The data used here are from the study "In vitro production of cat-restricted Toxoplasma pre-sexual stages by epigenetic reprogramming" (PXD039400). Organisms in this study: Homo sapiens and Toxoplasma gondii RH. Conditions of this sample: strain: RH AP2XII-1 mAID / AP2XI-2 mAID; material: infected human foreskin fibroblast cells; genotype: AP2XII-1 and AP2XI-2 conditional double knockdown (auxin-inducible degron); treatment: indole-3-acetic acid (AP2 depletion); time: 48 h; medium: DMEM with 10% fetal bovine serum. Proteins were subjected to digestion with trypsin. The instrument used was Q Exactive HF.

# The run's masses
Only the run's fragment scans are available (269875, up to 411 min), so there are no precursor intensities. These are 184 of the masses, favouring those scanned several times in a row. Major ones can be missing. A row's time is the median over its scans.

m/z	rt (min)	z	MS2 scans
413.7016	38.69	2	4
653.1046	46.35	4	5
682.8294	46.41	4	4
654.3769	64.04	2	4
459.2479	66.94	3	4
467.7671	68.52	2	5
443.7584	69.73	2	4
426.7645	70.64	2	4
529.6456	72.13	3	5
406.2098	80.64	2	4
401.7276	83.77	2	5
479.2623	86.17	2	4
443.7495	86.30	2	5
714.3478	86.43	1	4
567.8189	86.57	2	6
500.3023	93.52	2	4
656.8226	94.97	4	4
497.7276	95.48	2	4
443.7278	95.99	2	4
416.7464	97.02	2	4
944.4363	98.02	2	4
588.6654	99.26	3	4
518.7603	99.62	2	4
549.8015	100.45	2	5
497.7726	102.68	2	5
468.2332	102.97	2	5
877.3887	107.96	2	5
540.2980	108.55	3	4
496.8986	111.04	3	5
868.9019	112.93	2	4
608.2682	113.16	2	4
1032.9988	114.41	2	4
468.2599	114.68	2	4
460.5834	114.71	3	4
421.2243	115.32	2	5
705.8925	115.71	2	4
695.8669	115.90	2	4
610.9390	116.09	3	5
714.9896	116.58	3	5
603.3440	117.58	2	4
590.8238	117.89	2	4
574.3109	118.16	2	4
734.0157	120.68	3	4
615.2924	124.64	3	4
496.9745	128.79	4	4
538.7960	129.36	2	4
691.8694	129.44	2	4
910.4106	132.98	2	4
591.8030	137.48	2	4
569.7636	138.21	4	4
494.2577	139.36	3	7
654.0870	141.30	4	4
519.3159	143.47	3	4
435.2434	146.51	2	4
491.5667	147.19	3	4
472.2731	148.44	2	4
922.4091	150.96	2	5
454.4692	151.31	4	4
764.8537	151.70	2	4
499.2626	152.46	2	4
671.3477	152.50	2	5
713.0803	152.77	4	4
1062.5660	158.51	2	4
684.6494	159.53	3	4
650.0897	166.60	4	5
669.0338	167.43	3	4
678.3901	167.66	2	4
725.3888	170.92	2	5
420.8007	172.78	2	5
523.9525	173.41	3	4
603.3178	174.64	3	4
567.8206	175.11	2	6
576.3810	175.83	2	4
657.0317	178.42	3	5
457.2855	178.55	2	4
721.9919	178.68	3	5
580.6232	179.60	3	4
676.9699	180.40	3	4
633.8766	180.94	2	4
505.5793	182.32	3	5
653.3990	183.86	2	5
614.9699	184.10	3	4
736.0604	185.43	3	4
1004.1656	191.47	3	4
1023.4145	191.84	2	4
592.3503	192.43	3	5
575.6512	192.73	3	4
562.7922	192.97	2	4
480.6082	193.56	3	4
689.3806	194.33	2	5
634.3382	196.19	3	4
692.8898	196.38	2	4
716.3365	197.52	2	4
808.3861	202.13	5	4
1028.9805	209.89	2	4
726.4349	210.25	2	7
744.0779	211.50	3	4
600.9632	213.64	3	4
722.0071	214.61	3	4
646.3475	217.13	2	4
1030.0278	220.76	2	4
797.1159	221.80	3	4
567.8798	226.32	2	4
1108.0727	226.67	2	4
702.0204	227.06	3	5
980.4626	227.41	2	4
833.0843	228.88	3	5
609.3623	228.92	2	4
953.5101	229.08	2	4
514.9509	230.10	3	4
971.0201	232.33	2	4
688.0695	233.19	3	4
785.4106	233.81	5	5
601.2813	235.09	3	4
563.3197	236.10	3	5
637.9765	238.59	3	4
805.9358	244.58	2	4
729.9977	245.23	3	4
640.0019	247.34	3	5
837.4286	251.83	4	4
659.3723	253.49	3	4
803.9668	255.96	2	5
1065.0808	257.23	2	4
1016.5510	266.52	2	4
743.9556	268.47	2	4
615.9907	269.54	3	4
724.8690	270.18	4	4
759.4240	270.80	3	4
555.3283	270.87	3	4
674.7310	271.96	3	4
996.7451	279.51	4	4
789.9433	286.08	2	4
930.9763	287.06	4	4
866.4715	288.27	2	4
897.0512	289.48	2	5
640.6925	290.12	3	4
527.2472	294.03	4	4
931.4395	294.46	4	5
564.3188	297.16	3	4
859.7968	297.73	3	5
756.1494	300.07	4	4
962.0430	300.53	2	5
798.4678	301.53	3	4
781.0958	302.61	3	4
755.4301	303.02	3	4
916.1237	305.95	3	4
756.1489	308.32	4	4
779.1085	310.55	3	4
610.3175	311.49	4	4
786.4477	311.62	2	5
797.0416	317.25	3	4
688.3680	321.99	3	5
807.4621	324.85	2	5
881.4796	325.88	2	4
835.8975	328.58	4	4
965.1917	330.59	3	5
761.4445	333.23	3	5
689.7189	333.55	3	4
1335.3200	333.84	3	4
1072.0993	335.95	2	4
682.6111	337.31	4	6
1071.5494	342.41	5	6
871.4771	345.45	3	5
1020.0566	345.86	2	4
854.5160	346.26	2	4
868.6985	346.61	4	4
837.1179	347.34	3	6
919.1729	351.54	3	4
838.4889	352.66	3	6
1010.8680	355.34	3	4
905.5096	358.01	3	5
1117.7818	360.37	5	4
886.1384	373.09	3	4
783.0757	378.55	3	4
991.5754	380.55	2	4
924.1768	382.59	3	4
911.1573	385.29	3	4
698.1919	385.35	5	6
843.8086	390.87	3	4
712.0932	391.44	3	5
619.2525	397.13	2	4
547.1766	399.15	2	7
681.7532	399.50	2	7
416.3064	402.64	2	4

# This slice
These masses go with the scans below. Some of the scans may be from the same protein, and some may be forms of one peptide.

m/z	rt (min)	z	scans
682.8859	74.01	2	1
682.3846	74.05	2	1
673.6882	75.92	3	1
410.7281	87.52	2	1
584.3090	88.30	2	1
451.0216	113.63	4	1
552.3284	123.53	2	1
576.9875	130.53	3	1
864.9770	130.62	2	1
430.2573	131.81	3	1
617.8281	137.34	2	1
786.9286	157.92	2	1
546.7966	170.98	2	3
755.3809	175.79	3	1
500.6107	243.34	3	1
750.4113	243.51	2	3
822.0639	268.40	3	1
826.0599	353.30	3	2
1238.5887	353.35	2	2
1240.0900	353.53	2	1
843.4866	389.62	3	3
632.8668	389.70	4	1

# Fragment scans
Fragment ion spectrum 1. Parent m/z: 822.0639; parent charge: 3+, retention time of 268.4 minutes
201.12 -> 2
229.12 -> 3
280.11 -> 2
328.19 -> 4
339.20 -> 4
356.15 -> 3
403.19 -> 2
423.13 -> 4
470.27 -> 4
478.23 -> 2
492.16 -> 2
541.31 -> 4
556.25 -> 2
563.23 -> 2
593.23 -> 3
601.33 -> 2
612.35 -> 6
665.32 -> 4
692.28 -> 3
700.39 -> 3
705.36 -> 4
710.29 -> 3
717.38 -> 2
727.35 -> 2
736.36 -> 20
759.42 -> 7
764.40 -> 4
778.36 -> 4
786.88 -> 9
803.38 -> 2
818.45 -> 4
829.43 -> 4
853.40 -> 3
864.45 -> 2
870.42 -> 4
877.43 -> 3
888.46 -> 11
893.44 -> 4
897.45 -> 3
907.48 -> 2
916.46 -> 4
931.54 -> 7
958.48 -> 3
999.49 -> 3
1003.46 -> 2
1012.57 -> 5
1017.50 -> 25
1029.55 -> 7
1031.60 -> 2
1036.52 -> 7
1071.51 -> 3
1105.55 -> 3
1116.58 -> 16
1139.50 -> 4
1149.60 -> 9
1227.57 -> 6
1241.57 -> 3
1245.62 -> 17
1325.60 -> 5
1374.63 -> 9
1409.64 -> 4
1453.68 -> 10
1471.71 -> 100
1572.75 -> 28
Interpretation: AVIC(+57.02)FDSVTPEEVEEFAAHSVK (prob. 0.99)
From: AMP-binding enzyme domain-containing protein (BN1205_004020, B9QDD7, Toxoplasma gondii)
Ions assigned: 470.27 y4, 541.31 y5, 612.35 y6, 759.42 y7, 888.46 y8, 1017.50 y9, 1116.58 y10, 1245.62 y11, 1471.71 y13, 736.36 y13(2+), 1572.75 y14, 786.88 y14(2+), 999.49 y9-H2O, 727.35 y13-H2O(2+), 778.36 y14-NH3(2+), 201.12 internal VT, 229.12 internal EV, 356.15 internal PEE, 423.13 internal C(+57.02)FD

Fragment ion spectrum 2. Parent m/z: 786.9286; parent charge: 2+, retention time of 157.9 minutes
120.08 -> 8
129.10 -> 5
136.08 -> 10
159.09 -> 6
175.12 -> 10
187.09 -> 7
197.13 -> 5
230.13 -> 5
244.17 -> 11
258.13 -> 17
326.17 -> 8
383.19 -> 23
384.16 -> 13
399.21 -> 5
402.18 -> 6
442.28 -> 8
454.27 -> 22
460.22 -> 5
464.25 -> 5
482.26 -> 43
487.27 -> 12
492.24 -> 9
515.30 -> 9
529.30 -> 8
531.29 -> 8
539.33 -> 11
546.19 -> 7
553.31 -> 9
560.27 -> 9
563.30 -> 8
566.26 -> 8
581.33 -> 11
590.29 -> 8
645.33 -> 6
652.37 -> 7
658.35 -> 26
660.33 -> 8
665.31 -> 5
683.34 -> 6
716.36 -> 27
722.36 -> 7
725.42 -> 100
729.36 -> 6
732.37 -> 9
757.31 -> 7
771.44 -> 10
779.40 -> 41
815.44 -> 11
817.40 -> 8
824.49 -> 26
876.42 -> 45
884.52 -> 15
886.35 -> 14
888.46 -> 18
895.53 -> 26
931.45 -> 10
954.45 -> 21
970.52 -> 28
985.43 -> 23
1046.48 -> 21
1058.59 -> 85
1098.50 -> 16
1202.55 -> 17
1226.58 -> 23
Interpretation: AWSGIYAVPVEGVPK (prob. 0.99)
From: AMP-binding enzyme domain-containing protein (BN1205_004020, B9QDD7, Toxoplasma gondii)
Ions assigned: 244.17 y2, 529.30 y5, 725.42 y7, 824.49 y8, 895.53 y9, 1058.59 y10, 402.18 b4, 129.10 y1-H2O, 230.13 a2, 326.17 internal PVE, 383.19 internal PVEG, 482.26 internal PVEGV, 136.08 Imm-Y, 159.09 Imm-W

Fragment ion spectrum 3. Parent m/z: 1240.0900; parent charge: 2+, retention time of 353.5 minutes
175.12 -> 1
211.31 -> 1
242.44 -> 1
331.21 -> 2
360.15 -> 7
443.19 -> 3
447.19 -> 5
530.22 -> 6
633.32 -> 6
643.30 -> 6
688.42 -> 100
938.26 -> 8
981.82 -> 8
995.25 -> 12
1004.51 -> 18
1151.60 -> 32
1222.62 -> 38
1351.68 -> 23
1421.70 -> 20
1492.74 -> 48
Interpretation: SPFDTLYC(+57.02)AAQAFSNDPFLGVR with an M+3 precursor (prob. 0.90)
From: AMP-binding enzyme domain-containing protein (BN1205_004020, B9QDD7, Toxoplasma gondii)
Ions assigned: 175.12 y1, 331.21 y3, 688.42 y6, 1004.51 y9, 1151.60 y10, 1222.62 y11, 1421.70 y13, 1492.74 y14, 447.19 b4, 530.22 b5-H2O, 643.30 b6-H2O, 360.15 internal PFD

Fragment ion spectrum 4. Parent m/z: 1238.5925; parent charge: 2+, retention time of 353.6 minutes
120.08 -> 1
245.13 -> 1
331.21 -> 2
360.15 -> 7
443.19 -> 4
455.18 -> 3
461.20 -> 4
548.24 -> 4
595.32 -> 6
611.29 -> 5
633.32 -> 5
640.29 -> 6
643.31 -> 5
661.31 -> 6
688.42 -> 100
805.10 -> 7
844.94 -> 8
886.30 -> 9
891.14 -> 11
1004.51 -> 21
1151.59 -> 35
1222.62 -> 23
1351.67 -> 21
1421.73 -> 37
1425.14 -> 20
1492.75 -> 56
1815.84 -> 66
Interpretation: SPFDTLYC(+57.02)AAQAFSNDPFLGVR (prob. 0.90)
From: AMP-binding enzyme domain-containing protein (BN1205_004020, B9QDD7, Toxoplasma gondii)
Ions assigned: 331.21 y3, 688.42 y6, 1004.51 y9, 1151.59 y10, 1222.62 y11, 1421.73 y13, 1492.75 y14, 1815.84 y16, 548.24 b5, 661.31 b6, 643.31 b6-H2O, 245.13 internal PF, 360.15 internal PFD, 461.20 internal PFDT, 120.08 Imm-F

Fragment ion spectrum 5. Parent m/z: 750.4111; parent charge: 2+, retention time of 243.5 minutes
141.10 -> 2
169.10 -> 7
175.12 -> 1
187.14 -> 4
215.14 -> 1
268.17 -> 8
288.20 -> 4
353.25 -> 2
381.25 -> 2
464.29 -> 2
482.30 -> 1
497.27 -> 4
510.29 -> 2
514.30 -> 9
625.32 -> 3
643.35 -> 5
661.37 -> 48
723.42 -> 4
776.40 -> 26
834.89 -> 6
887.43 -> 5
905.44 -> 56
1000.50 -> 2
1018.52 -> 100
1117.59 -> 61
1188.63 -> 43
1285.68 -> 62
Interpretation: TLPAVLEDFPEIR (prob. 0.99)
From: AMP-binding enzyme domain-containing protein (BN1205_004020, B9QDD7, Toxoplasma gondii)
Ions assigned: 175.12 y1, 288.20 y2, 514.30 y4, 661.37 y5, 776.40 y6, 905.44 y7, 1018.52 y8, 1117.59 y9, 1188.63 y10, 1285.68 y11, 643.35 y11(2+), 215.14 b2, 482.30 b5, 497.27 y4-NH3, 887.43 y7-H2O, 464.29 b5-H2O, 187.14 a2, 141.10 internal PA-CO, 169.10 internal PA, 268.17 internal PAV, 381.25 internal LPAV, 510.29 internal PAVLE, 625.32 internal PAVLED

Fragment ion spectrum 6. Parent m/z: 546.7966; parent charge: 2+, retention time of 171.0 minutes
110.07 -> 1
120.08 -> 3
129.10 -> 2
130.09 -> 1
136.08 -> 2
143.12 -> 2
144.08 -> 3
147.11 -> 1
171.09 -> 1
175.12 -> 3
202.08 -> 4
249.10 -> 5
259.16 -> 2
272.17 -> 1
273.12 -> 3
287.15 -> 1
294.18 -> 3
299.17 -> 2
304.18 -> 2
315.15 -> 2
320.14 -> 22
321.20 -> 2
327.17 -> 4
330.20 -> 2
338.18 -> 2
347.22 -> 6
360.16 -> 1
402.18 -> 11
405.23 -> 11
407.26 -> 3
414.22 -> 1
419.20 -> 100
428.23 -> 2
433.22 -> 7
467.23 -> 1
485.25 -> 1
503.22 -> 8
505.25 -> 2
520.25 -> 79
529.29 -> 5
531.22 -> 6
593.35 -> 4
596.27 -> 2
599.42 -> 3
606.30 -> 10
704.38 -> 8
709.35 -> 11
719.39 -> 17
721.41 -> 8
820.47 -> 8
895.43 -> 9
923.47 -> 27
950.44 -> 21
Interpretation: SNAVQWLFK (prob. 0.90)
From: AMP-binding enzyme domain-containing protein (BN1205_004020, B9QDD7, Toxoplasma gondii)
Ions assigned: 147.11 y1, 294.18 y2, 407.26 y3, 593.35 y4, 721.41 y5, 820.47 y6, 202.08 b2, 273.12 b3, 129.10 y1-H2O, 130.09 y1-NH3, 704.38 y5-NH3, 120.08 Imm-F

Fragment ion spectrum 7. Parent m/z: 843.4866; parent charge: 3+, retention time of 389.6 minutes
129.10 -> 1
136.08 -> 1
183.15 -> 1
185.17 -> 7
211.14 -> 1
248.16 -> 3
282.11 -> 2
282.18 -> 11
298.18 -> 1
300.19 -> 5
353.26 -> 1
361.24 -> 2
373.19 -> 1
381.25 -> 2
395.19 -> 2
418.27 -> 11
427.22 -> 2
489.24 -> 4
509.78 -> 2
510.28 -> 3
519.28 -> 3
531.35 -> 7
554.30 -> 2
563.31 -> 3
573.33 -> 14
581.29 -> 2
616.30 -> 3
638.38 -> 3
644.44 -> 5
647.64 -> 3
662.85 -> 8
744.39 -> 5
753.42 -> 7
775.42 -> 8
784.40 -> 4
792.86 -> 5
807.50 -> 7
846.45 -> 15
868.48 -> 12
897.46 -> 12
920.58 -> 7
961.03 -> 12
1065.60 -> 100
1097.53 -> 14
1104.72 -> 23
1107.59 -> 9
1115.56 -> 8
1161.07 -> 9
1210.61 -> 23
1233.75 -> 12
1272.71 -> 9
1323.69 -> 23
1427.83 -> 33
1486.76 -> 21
Interpretation: IVSVPLYDTLGHEALLYIIGLTK (prob. 0.99)
From: AMP-binding enzyme domain-containing protein (BN1205_004020, B9QDD7, Toxoplasma gondii)
Ions assigned: 248.16 y2, 361.24 y3, 418.27 y4, 531.35 y5, 644.44 y6, 807.50 y7, 920.58 y8, 1104.72 y10, 1233.75 y11, 1427.83 y13, 1065.60 y19(2+), 300.19 b3, 129.10 y1-H2O, 282.18 b3-H2O, 381.25 b4-H2O, 185.17 a2, 183.15 internal PL-CO, 211.14 internal PL, 489.24 internal PLYD, 136.08 Imm-Y

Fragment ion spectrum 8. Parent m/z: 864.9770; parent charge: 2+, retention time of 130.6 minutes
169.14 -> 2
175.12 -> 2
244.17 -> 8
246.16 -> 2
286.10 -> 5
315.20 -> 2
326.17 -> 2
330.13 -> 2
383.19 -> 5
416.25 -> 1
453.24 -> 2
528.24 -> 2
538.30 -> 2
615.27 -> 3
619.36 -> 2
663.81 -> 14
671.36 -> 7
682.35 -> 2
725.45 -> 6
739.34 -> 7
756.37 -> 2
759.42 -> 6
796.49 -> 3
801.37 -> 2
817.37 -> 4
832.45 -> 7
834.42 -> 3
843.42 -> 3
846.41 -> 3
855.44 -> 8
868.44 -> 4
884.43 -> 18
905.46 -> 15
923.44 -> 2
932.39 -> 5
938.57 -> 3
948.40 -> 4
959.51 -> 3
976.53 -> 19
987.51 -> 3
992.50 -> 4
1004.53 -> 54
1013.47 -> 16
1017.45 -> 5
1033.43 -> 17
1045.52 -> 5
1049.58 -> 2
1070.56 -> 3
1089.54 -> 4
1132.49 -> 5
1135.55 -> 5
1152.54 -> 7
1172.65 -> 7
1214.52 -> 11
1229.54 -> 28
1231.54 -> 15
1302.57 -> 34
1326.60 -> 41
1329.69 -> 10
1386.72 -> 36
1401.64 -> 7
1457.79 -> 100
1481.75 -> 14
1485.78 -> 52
Interpretation: RAWSGIYAVPVEGVPK (prob. 0.90)
From: AMP-binding enzyme domain-containing protein (BN1205_004020, B9QDD7, Toxoplasma gondii)
Ions assigned: 244.17 y2, 671.36 b6, 834.42 b7, 905.46 b8, 453.24 b8(2+), 1004.53 b9, 1329.69 b12, 1386.72 b13, 1485.78 b14, 987.51 b9-NH3, 976.53 a9, 1457.79 a14, 326.17 internal PVE, 383.19 internal PVEG

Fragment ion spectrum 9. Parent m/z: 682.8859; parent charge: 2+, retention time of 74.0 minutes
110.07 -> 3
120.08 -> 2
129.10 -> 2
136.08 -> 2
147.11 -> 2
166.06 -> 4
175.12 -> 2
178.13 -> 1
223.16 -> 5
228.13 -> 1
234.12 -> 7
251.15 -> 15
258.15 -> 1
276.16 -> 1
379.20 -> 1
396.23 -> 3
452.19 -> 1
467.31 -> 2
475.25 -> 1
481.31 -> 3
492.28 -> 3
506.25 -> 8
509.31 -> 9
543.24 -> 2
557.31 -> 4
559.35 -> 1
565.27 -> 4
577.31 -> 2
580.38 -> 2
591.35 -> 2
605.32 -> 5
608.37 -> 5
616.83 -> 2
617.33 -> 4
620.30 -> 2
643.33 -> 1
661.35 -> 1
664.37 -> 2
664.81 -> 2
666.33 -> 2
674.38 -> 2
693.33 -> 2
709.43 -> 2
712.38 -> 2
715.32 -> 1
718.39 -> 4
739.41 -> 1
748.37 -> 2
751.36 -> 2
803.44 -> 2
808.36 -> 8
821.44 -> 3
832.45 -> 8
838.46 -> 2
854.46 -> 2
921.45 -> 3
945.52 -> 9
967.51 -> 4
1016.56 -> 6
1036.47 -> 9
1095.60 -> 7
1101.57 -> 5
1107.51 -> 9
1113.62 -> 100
Interpretation: LHPALNLVTEEK with an M+1 precursor (prob. 0.99)
From: AMP-binding enzyme domain-containing protein (BN1205_004020, B9QDD7, Toxoplasma gondii)
Ions assigned: 147.11 y1, 276.16 y2, 506.25 y4, 605.32 y5, 718.39 y6, 832.45 y7, 945.52 y8, 1016.56 y9, 1113.62 y10, 557.31 y10(2+), 251.15 b2, 129.10 y1-H2O, 258.15 y2-H2O, 1095.60 y10-H2O, 616.83 y11-H2O(2+), 617.33 y11-NH3(2+), 223.16 a2, 228.13 internal LN, 396.23 internal PALN, 509.31 internal PALNL, 608.37 internal PALNLV, 110.07 Imm-H

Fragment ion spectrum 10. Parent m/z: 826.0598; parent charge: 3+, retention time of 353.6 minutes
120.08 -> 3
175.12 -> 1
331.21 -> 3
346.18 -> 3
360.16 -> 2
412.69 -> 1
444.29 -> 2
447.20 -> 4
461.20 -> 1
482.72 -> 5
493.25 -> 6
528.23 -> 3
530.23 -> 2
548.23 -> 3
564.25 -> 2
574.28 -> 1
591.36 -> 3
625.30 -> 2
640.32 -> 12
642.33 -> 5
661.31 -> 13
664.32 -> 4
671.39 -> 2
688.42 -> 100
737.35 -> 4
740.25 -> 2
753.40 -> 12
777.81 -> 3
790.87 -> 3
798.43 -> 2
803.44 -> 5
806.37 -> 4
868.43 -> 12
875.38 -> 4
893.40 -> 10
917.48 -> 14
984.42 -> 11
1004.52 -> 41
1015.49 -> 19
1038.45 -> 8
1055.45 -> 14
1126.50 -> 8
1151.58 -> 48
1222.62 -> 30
Same neutral mass as scan 4, at another charge and at about the same time. Recurring here: that scan's b5, b6, y3, y6, y9, y10 and y11.
Interpretation: SPFDTLYC(+57.02)AAQAFSNDPFLGVR (prob. 0.99)
From: AMP-binding enzyme domain-containing protein (BN1205_004020, B9QDD7, Toxoplasma gondii)
Ions assigned: 175.12 y1, 331.21 y3, 444.29 y4, 591.36 y5, 688.42 y6, 803.44 y7, 917.48 y8, 1004.52 y9, 1151.58 y10, 1222.62 y11, 1015.49 y18(2+), 548.23 b5, 661.31 b6, 984.42 b8, 1055.45 b9, 1126.50 b10, 671.39 y6-NH3, 530.23 b5-H2O, 806.37 b7-H2O, 360.16 internal PFD, 461.20 internal PFDT, 737.35 internal PFDTLY, 120.08 Imm-F

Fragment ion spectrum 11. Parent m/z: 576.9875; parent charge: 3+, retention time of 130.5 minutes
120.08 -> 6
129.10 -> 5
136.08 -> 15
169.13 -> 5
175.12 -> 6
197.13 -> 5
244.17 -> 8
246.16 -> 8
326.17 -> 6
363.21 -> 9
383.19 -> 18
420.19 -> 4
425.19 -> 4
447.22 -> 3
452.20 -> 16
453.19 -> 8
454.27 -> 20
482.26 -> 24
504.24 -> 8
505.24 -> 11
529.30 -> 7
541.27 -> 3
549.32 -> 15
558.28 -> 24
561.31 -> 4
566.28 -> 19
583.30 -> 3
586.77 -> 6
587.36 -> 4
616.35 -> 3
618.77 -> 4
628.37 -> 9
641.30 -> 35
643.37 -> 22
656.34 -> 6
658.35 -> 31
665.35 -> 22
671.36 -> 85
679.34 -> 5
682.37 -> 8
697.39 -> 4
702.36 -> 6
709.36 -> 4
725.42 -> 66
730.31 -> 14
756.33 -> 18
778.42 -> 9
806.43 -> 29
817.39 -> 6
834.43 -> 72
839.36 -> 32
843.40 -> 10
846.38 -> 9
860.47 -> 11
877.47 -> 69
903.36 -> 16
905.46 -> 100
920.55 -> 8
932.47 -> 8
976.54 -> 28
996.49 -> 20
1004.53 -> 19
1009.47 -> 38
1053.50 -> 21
The same neutral mass as scan 8, in a different charge state and at about the same time. Shared peaks include that scan's b6, b7, b8, b9 and y2.
Interpretation: RAWSGIYAVPVEGVPK (prob. 0.99)
From: AMP-binding enzyme domain-containing protein (BN1205_004020, B9QDD7, Toxoplasma gondii)
Ions assigned: 244.17 y2, 529.30 y5, 628.37 y6, 725.42 y7, 363.21 y7(2+), 558.28 b5, 671.36 b6, 834.43 b7, 905.46 b8, 1004.53 b9, 665.35 b12(2+), 129.10 y1-H2O, 778.42 y15-NH3(2+), 806.43 a7, 877.47 a8, 976.54 a9, 169.13 internal VP-CO, 197.13 internal VP, 326.17 internal PVE, 383.19 internal PVEG, 482.26 internal PVEGV, 136.08 Imm-Y
Probably co-isolated: QFGHLVLTTAYGIM(+15.99)DHEEAR [z=4] - 175.12 y1, 246.16 y2, 504.24 y4, 583.30 b5, 641.30 y5, 682.37 b6, 756.33 y6, 903.36 y7

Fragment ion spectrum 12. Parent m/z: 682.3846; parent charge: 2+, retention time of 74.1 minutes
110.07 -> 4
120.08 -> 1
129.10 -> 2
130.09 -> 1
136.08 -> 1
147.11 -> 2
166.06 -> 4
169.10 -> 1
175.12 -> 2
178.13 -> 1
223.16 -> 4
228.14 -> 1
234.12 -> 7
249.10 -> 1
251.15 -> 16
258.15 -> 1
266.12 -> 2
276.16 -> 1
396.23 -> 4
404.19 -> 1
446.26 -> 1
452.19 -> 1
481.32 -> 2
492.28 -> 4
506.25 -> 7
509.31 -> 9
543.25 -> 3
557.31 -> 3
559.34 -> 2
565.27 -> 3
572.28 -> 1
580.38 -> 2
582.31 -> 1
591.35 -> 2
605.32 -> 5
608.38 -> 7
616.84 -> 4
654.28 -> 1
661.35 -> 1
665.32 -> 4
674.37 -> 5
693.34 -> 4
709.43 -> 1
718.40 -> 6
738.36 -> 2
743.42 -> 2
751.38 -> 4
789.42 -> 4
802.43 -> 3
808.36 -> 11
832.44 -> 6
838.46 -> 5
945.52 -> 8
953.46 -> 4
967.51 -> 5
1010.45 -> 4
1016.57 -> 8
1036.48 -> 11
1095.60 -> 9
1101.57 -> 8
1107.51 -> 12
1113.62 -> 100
Interpretation: LHPALNLVTEEK (prob. 0.99)
From: AMP-binding enzyme domain-containing protein (BN1205_004020, B9QDD7, Toxoplasma gondii)
Ions assigned: 147.11 y1, 276.16 y2, 506.25 y4, 605.32 y5, 718.40 y6, 832.44 y7, 945.52 y8, 1016.57 y9, 1113.62 y10, 557.31 y10(2+), 251.15 b2, 129.10 y1-H2O, 130.09 y1-NH3, 258.15 y2-H2O, 1095.60 y10-H2O, 616.84 y11-H2O(2+), 223.16 a2, 169.10 internal PA, 228.14 internal LN, 396.23 internal PALN, 509.31 internal PALNL, 608.38 internal PALNLV, 110.07 Imm-H

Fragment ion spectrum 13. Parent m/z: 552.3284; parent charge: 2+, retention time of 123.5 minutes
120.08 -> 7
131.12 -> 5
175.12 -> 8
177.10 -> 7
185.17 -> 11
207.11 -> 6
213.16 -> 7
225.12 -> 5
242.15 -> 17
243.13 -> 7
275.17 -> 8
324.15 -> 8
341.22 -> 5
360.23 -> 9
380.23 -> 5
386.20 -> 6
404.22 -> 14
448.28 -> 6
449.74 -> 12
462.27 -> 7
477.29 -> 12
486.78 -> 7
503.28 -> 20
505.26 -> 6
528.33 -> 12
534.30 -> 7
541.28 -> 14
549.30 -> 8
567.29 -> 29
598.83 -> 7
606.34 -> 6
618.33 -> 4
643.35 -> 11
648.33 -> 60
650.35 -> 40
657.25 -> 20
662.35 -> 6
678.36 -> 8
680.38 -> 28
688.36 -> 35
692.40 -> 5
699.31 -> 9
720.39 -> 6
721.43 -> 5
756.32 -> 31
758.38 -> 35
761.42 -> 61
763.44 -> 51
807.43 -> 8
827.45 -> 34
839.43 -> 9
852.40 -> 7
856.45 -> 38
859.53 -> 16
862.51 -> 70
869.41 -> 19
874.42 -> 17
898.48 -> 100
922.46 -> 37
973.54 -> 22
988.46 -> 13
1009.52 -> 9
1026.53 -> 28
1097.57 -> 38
Interpretation: LQVLFVEGAK (prob. 0.99)
From: a variant or close relative of AMP-binding enzyme domain-containing protein (BN1205_004020, B9QDD7, Toxoplasma gondii)
Ions assigned: 275.17 y3, 404.22 y4, 503.28 y5, 650.35 y6, 763.44 y7, 862.51 y8, 242.15 b2, 341.22 b3, 386.20 y4-H2O, 973.54 y9-NH3, 486.78 y9-H2O(2+), 225.12 b2-NH3, 360.23 internal VLF, 120.08 Imm-F
Probably co-isolated: LVLEVAQHLGESTVR [z=3] - 175.12 y1, 213.16 b2, 462.27 y4, 648.33 y6, 761.42 y7, 898.48 y8, 1026.53 y9, 1097.57 y10

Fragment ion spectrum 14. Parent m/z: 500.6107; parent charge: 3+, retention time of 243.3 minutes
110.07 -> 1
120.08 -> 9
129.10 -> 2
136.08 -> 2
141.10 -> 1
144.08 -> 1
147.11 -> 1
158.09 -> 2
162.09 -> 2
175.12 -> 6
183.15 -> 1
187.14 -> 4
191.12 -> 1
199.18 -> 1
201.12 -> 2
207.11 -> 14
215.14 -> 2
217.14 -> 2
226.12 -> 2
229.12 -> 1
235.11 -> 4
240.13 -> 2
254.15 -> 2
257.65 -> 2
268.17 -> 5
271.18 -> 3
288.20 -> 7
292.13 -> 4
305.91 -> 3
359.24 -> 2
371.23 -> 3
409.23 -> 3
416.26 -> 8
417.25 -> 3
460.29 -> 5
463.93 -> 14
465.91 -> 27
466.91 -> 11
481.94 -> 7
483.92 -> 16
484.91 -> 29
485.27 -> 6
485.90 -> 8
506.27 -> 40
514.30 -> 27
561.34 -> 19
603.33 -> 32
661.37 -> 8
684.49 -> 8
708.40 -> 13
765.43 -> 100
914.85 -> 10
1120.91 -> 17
The same neutral mass as scan 5, in a different charge state and at about the same time. The peaks in common include that scan's b2, y1, y2, y4 and y5.
Interpretation: TLPAVLEDFPEIR (prob. 0.90)
From: AMP-binding enzyme domain-containing protein (BN1205_004020, B9QDD7, Toxoplasma gondii)
Ions assigned: 175.12 y1, 288.20 y2, 417.25 y3, 514.30 y4, 257.65 y4(2+), 661.37 y5, 215.14 b2, 158.09 y1-NH3, 271.18 y2-NH3, 187.14 a2, 120.08 Imm-F

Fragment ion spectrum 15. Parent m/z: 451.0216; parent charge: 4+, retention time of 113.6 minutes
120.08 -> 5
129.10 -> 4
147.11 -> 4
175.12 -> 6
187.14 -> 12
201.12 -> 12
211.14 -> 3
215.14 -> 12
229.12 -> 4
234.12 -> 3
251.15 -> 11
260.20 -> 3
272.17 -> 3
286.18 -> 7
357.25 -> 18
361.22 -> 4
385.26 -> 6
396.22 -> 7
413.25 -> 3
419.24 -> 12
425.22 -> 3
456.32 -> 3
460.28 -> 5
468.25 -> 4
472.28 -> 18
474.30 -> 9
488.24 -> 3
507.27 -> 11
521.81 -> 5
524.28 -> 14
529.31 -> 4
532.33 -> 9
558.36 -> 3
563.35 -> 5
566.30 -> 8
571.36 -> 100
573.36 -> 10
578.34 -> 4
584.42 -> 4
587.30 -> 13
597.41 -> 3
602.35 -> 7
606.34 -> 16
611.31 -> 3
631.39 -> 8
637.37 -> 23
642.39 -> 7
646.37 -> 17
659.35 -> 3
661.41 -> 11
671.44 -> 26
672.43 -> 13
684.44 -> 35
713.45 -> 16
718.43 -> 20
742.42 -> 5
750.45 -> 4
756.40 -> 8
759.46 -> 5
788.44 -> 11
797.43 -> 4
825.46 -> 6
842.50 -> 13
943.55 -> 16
Relative to scan 12, this peptide measures about 437.30 Da heavier. Recurring here: that scan's b2 and y1. Moved by the same mass: that scan's y2 to 713.45 (y6 here), y4 to 943.55 (y8 here).
Interpretation: LHPALNLVTEEKVPLK (prob. 0.99)
From: AMP-binding enzyme domain-containing protein (BN1205_004020, B9QDD7, Toxoplasma gondii)
Ions assigned: 147.11 y1, 260.20 y2, 357.25 y3, 456.32 y4, 584.42 y5, 713.45 y6, 842.50 y7, 943.55 y8, 472.28 y8(2+), 521.81 y9(2+), 251.15 b2, 419.24 b4, 532.33 b5, 646.37 b6, 759.46 b7, 129.10 y1-H2O, 825.46 y7-NH3, 413.25 y7-NH3(2+), 718.43 y13-H2O(2+), 742.42 b7-NH3, 396.22 internal PALN, 488.24 internal TEEK
Probably co-isolated: TLLPLVSR [z=2] - 175.12 y1, 215.14 b2, 361.22 y3, 474.30 y4, 571.36 y5, 684.44 y6

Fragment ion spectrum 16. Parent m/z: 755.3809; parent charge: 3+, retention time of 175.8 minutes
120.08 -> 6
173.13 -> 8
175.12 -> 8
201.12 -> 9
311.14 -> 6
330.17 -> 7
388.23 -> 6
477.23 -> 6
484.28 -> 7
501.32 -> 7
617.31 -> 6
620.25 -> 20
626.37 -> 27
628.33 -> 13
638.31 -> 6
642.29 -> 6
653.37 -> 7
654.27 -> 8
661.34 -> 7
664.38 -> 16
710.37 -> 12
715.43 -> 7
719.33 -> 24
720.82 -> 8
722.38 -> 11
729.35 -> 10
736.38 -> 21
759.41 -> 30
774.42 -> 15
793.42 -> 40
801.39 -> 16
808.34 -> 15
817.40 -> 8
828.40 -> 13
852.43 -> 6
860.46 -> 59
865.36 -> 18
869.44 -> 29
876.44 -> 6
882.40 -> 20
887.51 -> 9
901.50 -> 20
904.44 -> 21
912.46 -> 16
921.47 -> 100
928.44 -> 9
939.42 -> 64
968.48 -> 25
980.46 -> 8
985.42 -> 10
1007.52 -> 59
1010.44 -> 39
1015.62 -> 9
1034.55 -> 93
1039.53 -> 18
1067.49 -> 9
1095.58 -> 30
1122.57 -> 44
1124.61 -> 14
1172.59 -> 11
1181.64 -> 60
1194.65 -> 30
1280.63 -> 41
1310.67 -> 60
Interpretation: GVVHTNGGFVATIAGYVGC(+57.02)NNR with an M+1 precursor (prob. 0.90)
From: AMP-binding enzyme domain-containing protein (BN1205_004020, B9QDD7, Toxoplasma gondii)
Ions assigned: 175.12 y1, 620.25 y5, 719.33 y6, 882.40 y7, 939.42 y8, 1010.44 y9, 828.40 y16(2+), 869.44 b9, 968.48 b10, 1039.53 b11, 865.36 y7-NH3, 876.44 y17-H2O(2+), 1122.57 b12-H2O, 120.08 Imm-F

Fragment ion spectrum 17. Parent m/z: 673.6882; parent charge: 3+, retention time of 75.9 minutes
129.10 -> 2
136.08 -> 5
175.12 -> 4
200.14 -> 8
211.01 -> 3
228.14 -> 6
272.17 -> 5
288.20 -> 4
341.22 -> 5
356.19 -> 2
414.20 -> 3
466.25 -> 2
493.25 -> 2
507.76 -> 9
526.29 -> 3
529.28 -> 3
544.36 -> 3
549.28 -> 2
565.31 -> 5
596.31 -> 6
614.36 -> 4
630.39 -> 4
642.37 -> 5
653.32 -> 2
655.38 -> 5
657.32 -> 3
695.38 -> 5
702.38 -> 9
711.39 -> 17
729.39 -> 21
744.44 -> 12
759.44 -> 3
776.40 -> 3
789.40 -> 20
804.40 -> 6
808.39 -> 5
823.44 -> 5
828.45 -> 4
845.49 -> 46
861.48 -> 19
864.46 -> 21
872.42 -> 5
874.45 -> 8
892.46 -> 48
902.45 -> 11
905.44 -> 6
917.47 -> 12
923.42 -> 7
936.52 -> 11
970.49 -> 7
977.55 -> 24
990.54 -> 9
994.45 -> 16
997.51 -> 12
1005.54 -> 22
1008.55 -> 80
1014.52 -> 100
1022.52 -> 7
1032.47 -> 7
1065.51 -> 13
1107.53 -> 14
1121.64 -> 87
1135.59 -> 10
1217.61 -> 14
Interpretation: RGDVTLSYLPQSHVYQR (prob. 0.99)
From: AMP-binding enzyme domain-containing protein (BN1205_004020, B9QDD7, Toxoplasma gondii)
Ions assigned: 175.12 y1, 466.25 y3, 565.31 y4, 702.38 y5, 789.40 y6, 917.47 y7, 1014.52 y8, 507.76 y8(2+), 529.28 b5, 642.37 b6, 729.39 b7, 892.46 b8, 1005.54 b9, 997.51 y8-NH3, 711.39 b7-H2O, 356.19 b7-H2O(2+), 874.45 b8-H2O, 614.36 a6, 864.46 a8, 977.55 a9, 549.28 internal PQSHV, 136.08 Imm-Y

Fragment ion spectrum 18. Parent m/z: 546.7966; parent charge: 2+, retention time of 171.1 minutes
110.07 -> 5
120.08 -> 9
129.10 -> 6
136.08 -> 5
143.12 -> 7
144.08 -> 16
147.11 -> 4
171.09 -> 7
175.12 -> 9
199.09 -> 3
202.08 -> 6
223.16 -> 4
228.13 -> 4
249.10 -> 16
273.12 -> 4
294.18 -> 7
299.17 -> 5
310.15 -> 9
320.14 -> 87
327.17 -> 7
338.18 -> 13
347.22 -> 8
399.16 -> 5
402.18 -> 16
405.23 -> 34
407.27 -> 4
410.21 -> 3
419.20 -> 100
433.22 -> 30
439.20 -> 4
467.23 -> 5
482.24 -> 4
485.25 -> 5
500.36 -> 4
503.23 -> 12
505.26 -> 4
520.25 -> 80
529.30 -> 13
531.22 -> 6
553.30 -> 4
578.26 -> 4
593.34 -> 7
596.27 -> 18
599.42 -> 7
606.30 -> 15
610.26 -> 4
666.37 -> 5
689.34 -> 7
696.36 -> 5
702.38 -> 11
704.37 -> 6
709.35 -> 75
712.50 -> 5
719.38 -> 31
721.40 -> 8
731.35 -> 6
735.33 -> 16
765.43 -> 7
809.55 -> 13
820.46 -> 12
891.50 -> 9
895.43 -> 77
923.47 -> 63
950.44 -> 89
The same precursor as scan 6 and at about the same time. Shared peaks include that scan's b2, b3, y1, y2, y3, y4, y5 and y6.
Interpretation: SNAVQWLFK (prob. 0.90)
From: AMP-binding enzyme domain-containing protein (BN1205_004020, B9QDD7, Toxoplasma gondii)
Ions assigned: 147.11 y1, 294.18 y2, 407.27 y3, 593.34 y4, 721.40 y5, 820.46 y6, 891.50 y7, 202.08 b2, 273.12 b3, 129.10 y1-H2O, 704.37 y5-NH3, 482.24 b5-H2O, 120.08 Imm-F

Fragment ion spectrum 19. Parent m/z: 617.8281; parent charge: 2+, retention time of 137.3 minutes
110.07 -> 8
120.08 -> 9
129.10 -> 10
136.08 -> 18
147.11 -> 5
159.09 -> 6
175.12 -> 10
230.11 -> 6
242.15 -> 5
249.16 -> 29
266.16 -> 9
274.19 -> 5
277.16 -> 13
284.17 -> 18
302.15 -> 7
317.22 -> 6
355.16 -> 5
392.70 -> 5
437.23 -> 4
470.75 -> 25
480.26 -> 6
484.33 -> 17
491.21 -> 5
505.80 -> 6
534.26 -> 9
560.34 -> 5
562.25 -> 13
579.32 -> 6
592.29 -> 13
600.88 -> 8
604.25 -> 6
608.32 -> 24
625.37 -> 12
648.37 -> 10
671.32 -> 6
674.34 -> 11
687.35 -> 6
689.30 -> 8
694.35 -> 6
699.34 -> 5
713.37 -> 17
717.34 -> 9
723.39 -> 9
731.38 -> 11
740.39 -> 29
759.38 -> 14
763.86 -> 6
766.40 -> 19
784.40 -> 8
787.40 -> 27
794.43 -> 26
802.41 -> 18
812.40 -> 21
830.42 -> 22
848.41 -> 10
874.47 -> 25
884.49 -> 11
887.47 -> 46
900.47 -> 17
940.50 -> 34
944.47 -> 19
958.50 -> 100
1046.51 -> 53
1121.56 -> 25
Interpretation: LYAFDDLIHK (prob. 0.99)
From: AMP-binding enzyme domain-containing protein (BN1205_004020, B9QDD7, Toxoplasma gondii)
Ions assigned: 147.11 y1, 284.17 y2, 625.37 y5, 740.39 y6, 887.47 y7, 958.50 y8, 1121.56 y9, 277.16 b2, 129.10 y1-H2O, 266.16 y2-H2O, 940.50 y8-H2O, 470.75 y8-H2O(2+), 249.16 a2, 491.21 internal FDDL, 110.07 Imm-H, 120.08 Imm-F, 136.08 Imm-Y

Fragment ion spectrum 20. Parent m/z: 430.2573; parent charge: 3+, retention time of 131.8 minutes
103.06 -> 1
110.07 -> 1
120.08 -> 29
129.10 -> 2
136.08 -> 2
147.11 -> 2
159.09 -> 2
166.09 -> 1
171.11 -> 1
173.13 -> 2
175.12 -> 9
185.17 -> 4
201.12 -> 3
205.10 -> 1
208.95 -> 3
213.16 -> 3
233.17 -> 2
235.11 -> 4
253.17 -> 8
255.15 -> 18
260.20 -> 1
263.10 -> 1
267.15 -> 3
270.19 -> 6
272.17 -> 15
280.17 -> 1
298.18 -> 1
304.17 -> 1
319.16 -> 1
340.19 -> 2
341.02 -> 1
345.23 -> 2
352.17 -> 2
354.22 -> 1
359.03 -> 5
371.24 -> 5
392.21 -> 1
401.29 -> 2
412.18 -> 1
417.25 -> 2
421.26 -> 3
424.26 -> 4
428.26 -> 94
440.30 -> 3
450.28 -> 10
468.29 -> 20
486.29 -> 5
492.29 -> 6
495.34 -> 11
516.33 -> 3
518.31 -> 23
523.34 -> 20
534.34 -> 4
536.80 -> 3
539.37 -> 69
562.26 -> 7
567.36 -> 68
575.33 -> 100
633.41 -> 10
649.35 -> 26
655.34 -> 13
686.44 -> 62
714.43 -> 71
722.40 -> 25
Interpretation: LRPTVFFGVPR (prob. 0.99)
From: AMP-binding enzyme domain-containing protein (BN1205_004020, B9QDD7, Toxoplasma gondii)
Ions assigned: 175.12 y1, 272.17 y2, 371.24 y3, 428.26 y4, 575.33 y5, 722.40 y6, 270.19 b2, 468.29 b4, 567.36 b5, 714.43 b6, 255.15 y2-NH3, 354.22 y3-NH3, 253.17 b2-NH3, 450.28 b4-H2O, 440.30 a4, 539.37 a5, 686.44 a6, 173.13 internal TV-CO, 201.12 internal TV, 205.10 internal FG, 280.17 internal PTV-H2O, 298.18 internal PTV, 352.17 internal FFG, 120.08 Imm-F

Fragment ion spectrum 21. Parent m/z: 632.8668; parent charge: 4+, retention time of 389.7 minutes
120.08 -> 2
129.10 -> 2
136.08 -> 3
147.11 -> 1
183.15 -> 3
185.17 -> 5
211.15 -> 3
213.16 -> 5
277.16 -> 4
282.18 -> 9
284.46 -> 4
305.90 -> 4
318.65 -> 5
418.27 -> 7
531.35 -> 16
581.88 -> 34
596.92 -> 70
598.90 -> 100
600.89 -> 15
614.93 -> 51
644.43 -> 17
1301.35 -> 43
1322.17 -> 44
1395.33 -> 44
Interpretation: IVSVPLYDTLGHEALLYIIGLTK (prob. 0.60)
From: AMP-binding enzyme domain-containing protein (BN1205_004020, B9QDD7, Toxoplasma gondii), if the peptide is right
Ions assigned: 147.11 y1, 531.35 y5, 644.43 y6, 213.16 b2, 129.10 y1-H2O, 282.18 b3-H2O, 185.17 a2, 136.08 Imm-Y

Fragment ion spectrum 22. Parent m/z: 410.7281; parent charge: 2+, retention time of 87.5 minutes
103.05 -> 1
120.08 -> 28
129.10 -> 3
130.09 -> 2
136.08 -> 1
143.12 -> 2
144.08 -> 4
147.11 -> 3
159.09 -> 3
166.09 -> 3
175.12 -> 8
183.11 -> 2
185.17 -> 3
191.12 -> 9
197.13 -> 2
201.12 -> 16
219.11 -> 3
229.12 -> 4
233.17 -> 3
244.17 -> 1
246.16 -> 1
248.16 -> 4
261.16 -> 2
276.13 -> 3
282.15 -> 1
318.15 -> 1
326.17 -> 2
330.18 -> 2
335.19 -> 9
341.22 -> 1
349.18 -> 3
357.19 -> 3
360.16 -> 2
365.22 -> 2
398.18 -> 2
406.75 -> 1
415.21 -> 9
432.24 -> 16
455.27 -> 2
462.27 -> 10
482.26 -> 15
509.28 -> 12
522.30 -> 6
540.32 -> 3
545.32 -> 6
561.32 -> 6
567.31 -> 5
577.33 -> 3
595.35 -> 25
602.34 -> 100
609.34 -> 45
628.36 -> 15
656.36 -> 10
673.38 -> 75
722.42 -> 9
Interpretation: FAGIWAR (prob. 0.99)
From: AMP-binding enzyme domain-containing protein (BN1205_004020, B9QDD7, Toxoplasma gondii)
Ions assigned: 175.12 y1, 246.16 y2, 432.24 y3, 545.32 y4, 602.34 y5, 673.38 y6, 219.11 b2, 276.13 b3, 415.21 y3-NH3, 656.36 y6-NH3, 191.12 a2, 357.19 internal GIW, 120.08 Imm-F, 159.09 Imm-W

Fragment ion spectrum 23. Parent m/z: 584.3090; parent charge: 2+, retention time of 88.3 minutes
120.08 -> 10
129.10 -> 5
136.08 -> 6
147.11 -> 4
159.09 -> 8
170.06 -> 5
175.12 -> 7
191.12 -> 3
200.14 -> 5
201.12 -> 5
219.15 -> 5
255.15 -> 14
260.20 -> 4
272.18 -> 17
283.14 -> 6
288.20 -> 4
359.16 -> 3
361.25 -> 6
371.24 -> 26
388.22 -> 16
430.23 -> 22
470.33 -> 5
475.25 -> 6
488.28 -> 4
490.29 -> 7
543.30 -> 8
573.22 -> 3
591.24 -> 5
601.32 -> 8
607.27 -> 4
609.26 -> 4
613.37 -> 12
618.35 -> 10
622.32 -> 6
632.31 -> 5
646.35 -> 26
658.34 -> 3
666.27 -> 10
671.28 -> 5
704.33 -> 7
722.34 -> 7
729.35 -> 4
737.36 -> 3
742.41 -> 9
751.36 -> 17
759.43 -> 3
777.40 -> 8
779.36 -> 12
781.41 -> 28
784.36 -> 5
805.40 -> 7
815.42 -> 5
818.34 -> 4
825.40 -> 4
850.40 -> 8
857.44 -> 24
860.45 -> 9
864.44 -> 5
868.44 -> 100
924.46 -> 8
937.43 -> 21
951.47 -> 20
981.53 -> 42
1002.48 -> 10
Interpretation: WLSYQETLK (prob. 0.99)
From: AMP-binding enzyme domain-containing protein (BN1205_004020, B9QDD7, Toxoplasma gondii)
Ions assigned: 147.11 y1, 260.20 y2, 361.25 y3, 490.29 y4, 618.35 y5, 781.41 y6, 868.44 y7, 981.53 y8, 129.10 y1-H2O, 601.32 y5-NH3, 272.18 a2, 359.16 internal QET, 136.08 Imm-Y, 159.09 Imm-W

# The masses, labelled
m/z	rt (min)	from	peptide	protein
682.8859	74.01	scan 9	LHPALNLVTEEK with an M+1 precursor	AMP-binding enzyme domain-containing protein (B9QDD7)
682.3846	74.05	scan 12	LHPALNLVTEEK	AMP-binding enzyme domain-containing protein (B9QDD7)
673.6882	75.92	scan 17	RGDVTLSYLPQSHVYQR	AMP-binding enzyme domain-containing protein (B9QDD7)
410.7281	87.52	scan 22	FAGIWAR	AMP-binding enzyme domain-containing protein (B9QDD7)
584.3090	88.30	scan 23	WLSYQETLK	AMP-binding enzyme domain-containing protein (B9QDD7)
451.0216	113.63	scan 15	LHPALNLVTEEKVPLK	AMP-binding enzyme domain-containing protein (B9QDD7)
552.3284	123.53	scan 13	LQVLFVEGAK	a variant or close relative of AMP-binding enzyme domain-containing protein (B9QDD7)
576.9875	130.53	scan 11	RAWSGIYAVPVEGVPK	AMP-binding enzyme domain-containing protein (B9QDD7)
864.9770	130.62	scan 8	RAWSGIYAVPVEGVPK	AMP-binding enzyme domain-containing protein (B9QDD7)
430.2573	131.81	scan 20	LRPTVFFGVPR	AMP-binding enzyme domain-containing protein (B9QDD7)
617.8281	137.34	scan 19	LYAFDDLIHK	AMP-binding enzyme domain-containing protein (B9QDD7)
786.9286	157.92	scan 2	AWSGIYAVPVEGVPK	AMP-binding enzyme domain-containing protein (B9QDD7)
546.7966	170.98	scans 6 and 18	SNAVQWLFK	AMP-binding enzyme domain-containing protein (B9QDD7)
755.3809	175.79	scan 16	GVVHTNGGFVATIAGYVGC(+57.02)NNR with an M+1 precursor	AMP-binding enzyme domain-containing protein (B9QDD7)
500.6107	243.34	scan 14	TLPAVLEDFPEIR	AMP-binding enzyme domain-containing protein (B9QDD7)
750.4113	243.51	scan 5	TLPAVLEDFPEIR	AMP-binding enzyme domain-containing protein (B9QDD7)
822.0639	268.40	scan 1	AVIC(+57.02)FDSVTPEEVEEFAAHSVK	AMP-binding enzyme domain-containing protein (B9QDD7)
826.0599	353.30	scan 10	SPFDTLYC(+57.02)AAQAFSNDPFLGVR	AMP-binding enzyme domain-containing protein (B9QDD7)
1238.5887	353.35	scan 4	SPFDTLYC(+57.02)AAQAFSNDPFLGVR	AMP-binding enzyme domain-containing protein (B9QDD7)
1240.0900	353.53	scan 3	SPFDTLYC(+57.02)AAQAFSNDPFLGVR with an M+3 precursor	AMP-binding enzyme domain-containing protein (B9QDD7)
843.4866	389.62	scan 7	IVSVPLYDTLGHEALLYIIGLTK	AMP-binding enzyme domain-containing protein (B9QDD7)
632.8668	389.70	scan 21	IVSVPLYDTLGHEALLYIIGLTK (uncertain)	AMP-binding enzyme domain-containing protein (B9QDD7), if the peptide is right

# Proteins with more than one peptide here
- Scans 1, 2, 3, 4, 5, 6, 7, 8, 9, 10, 11, 12, 13, 14, 15, 16, 17, 18, 19, 20, 22 and 23: 16 peptides of AMP-binding enzyme domain-containing protein (BN1205_004020, B9QDD7, Toxoplasma gondii) or of its close relatives. Scan 21 may belong here too.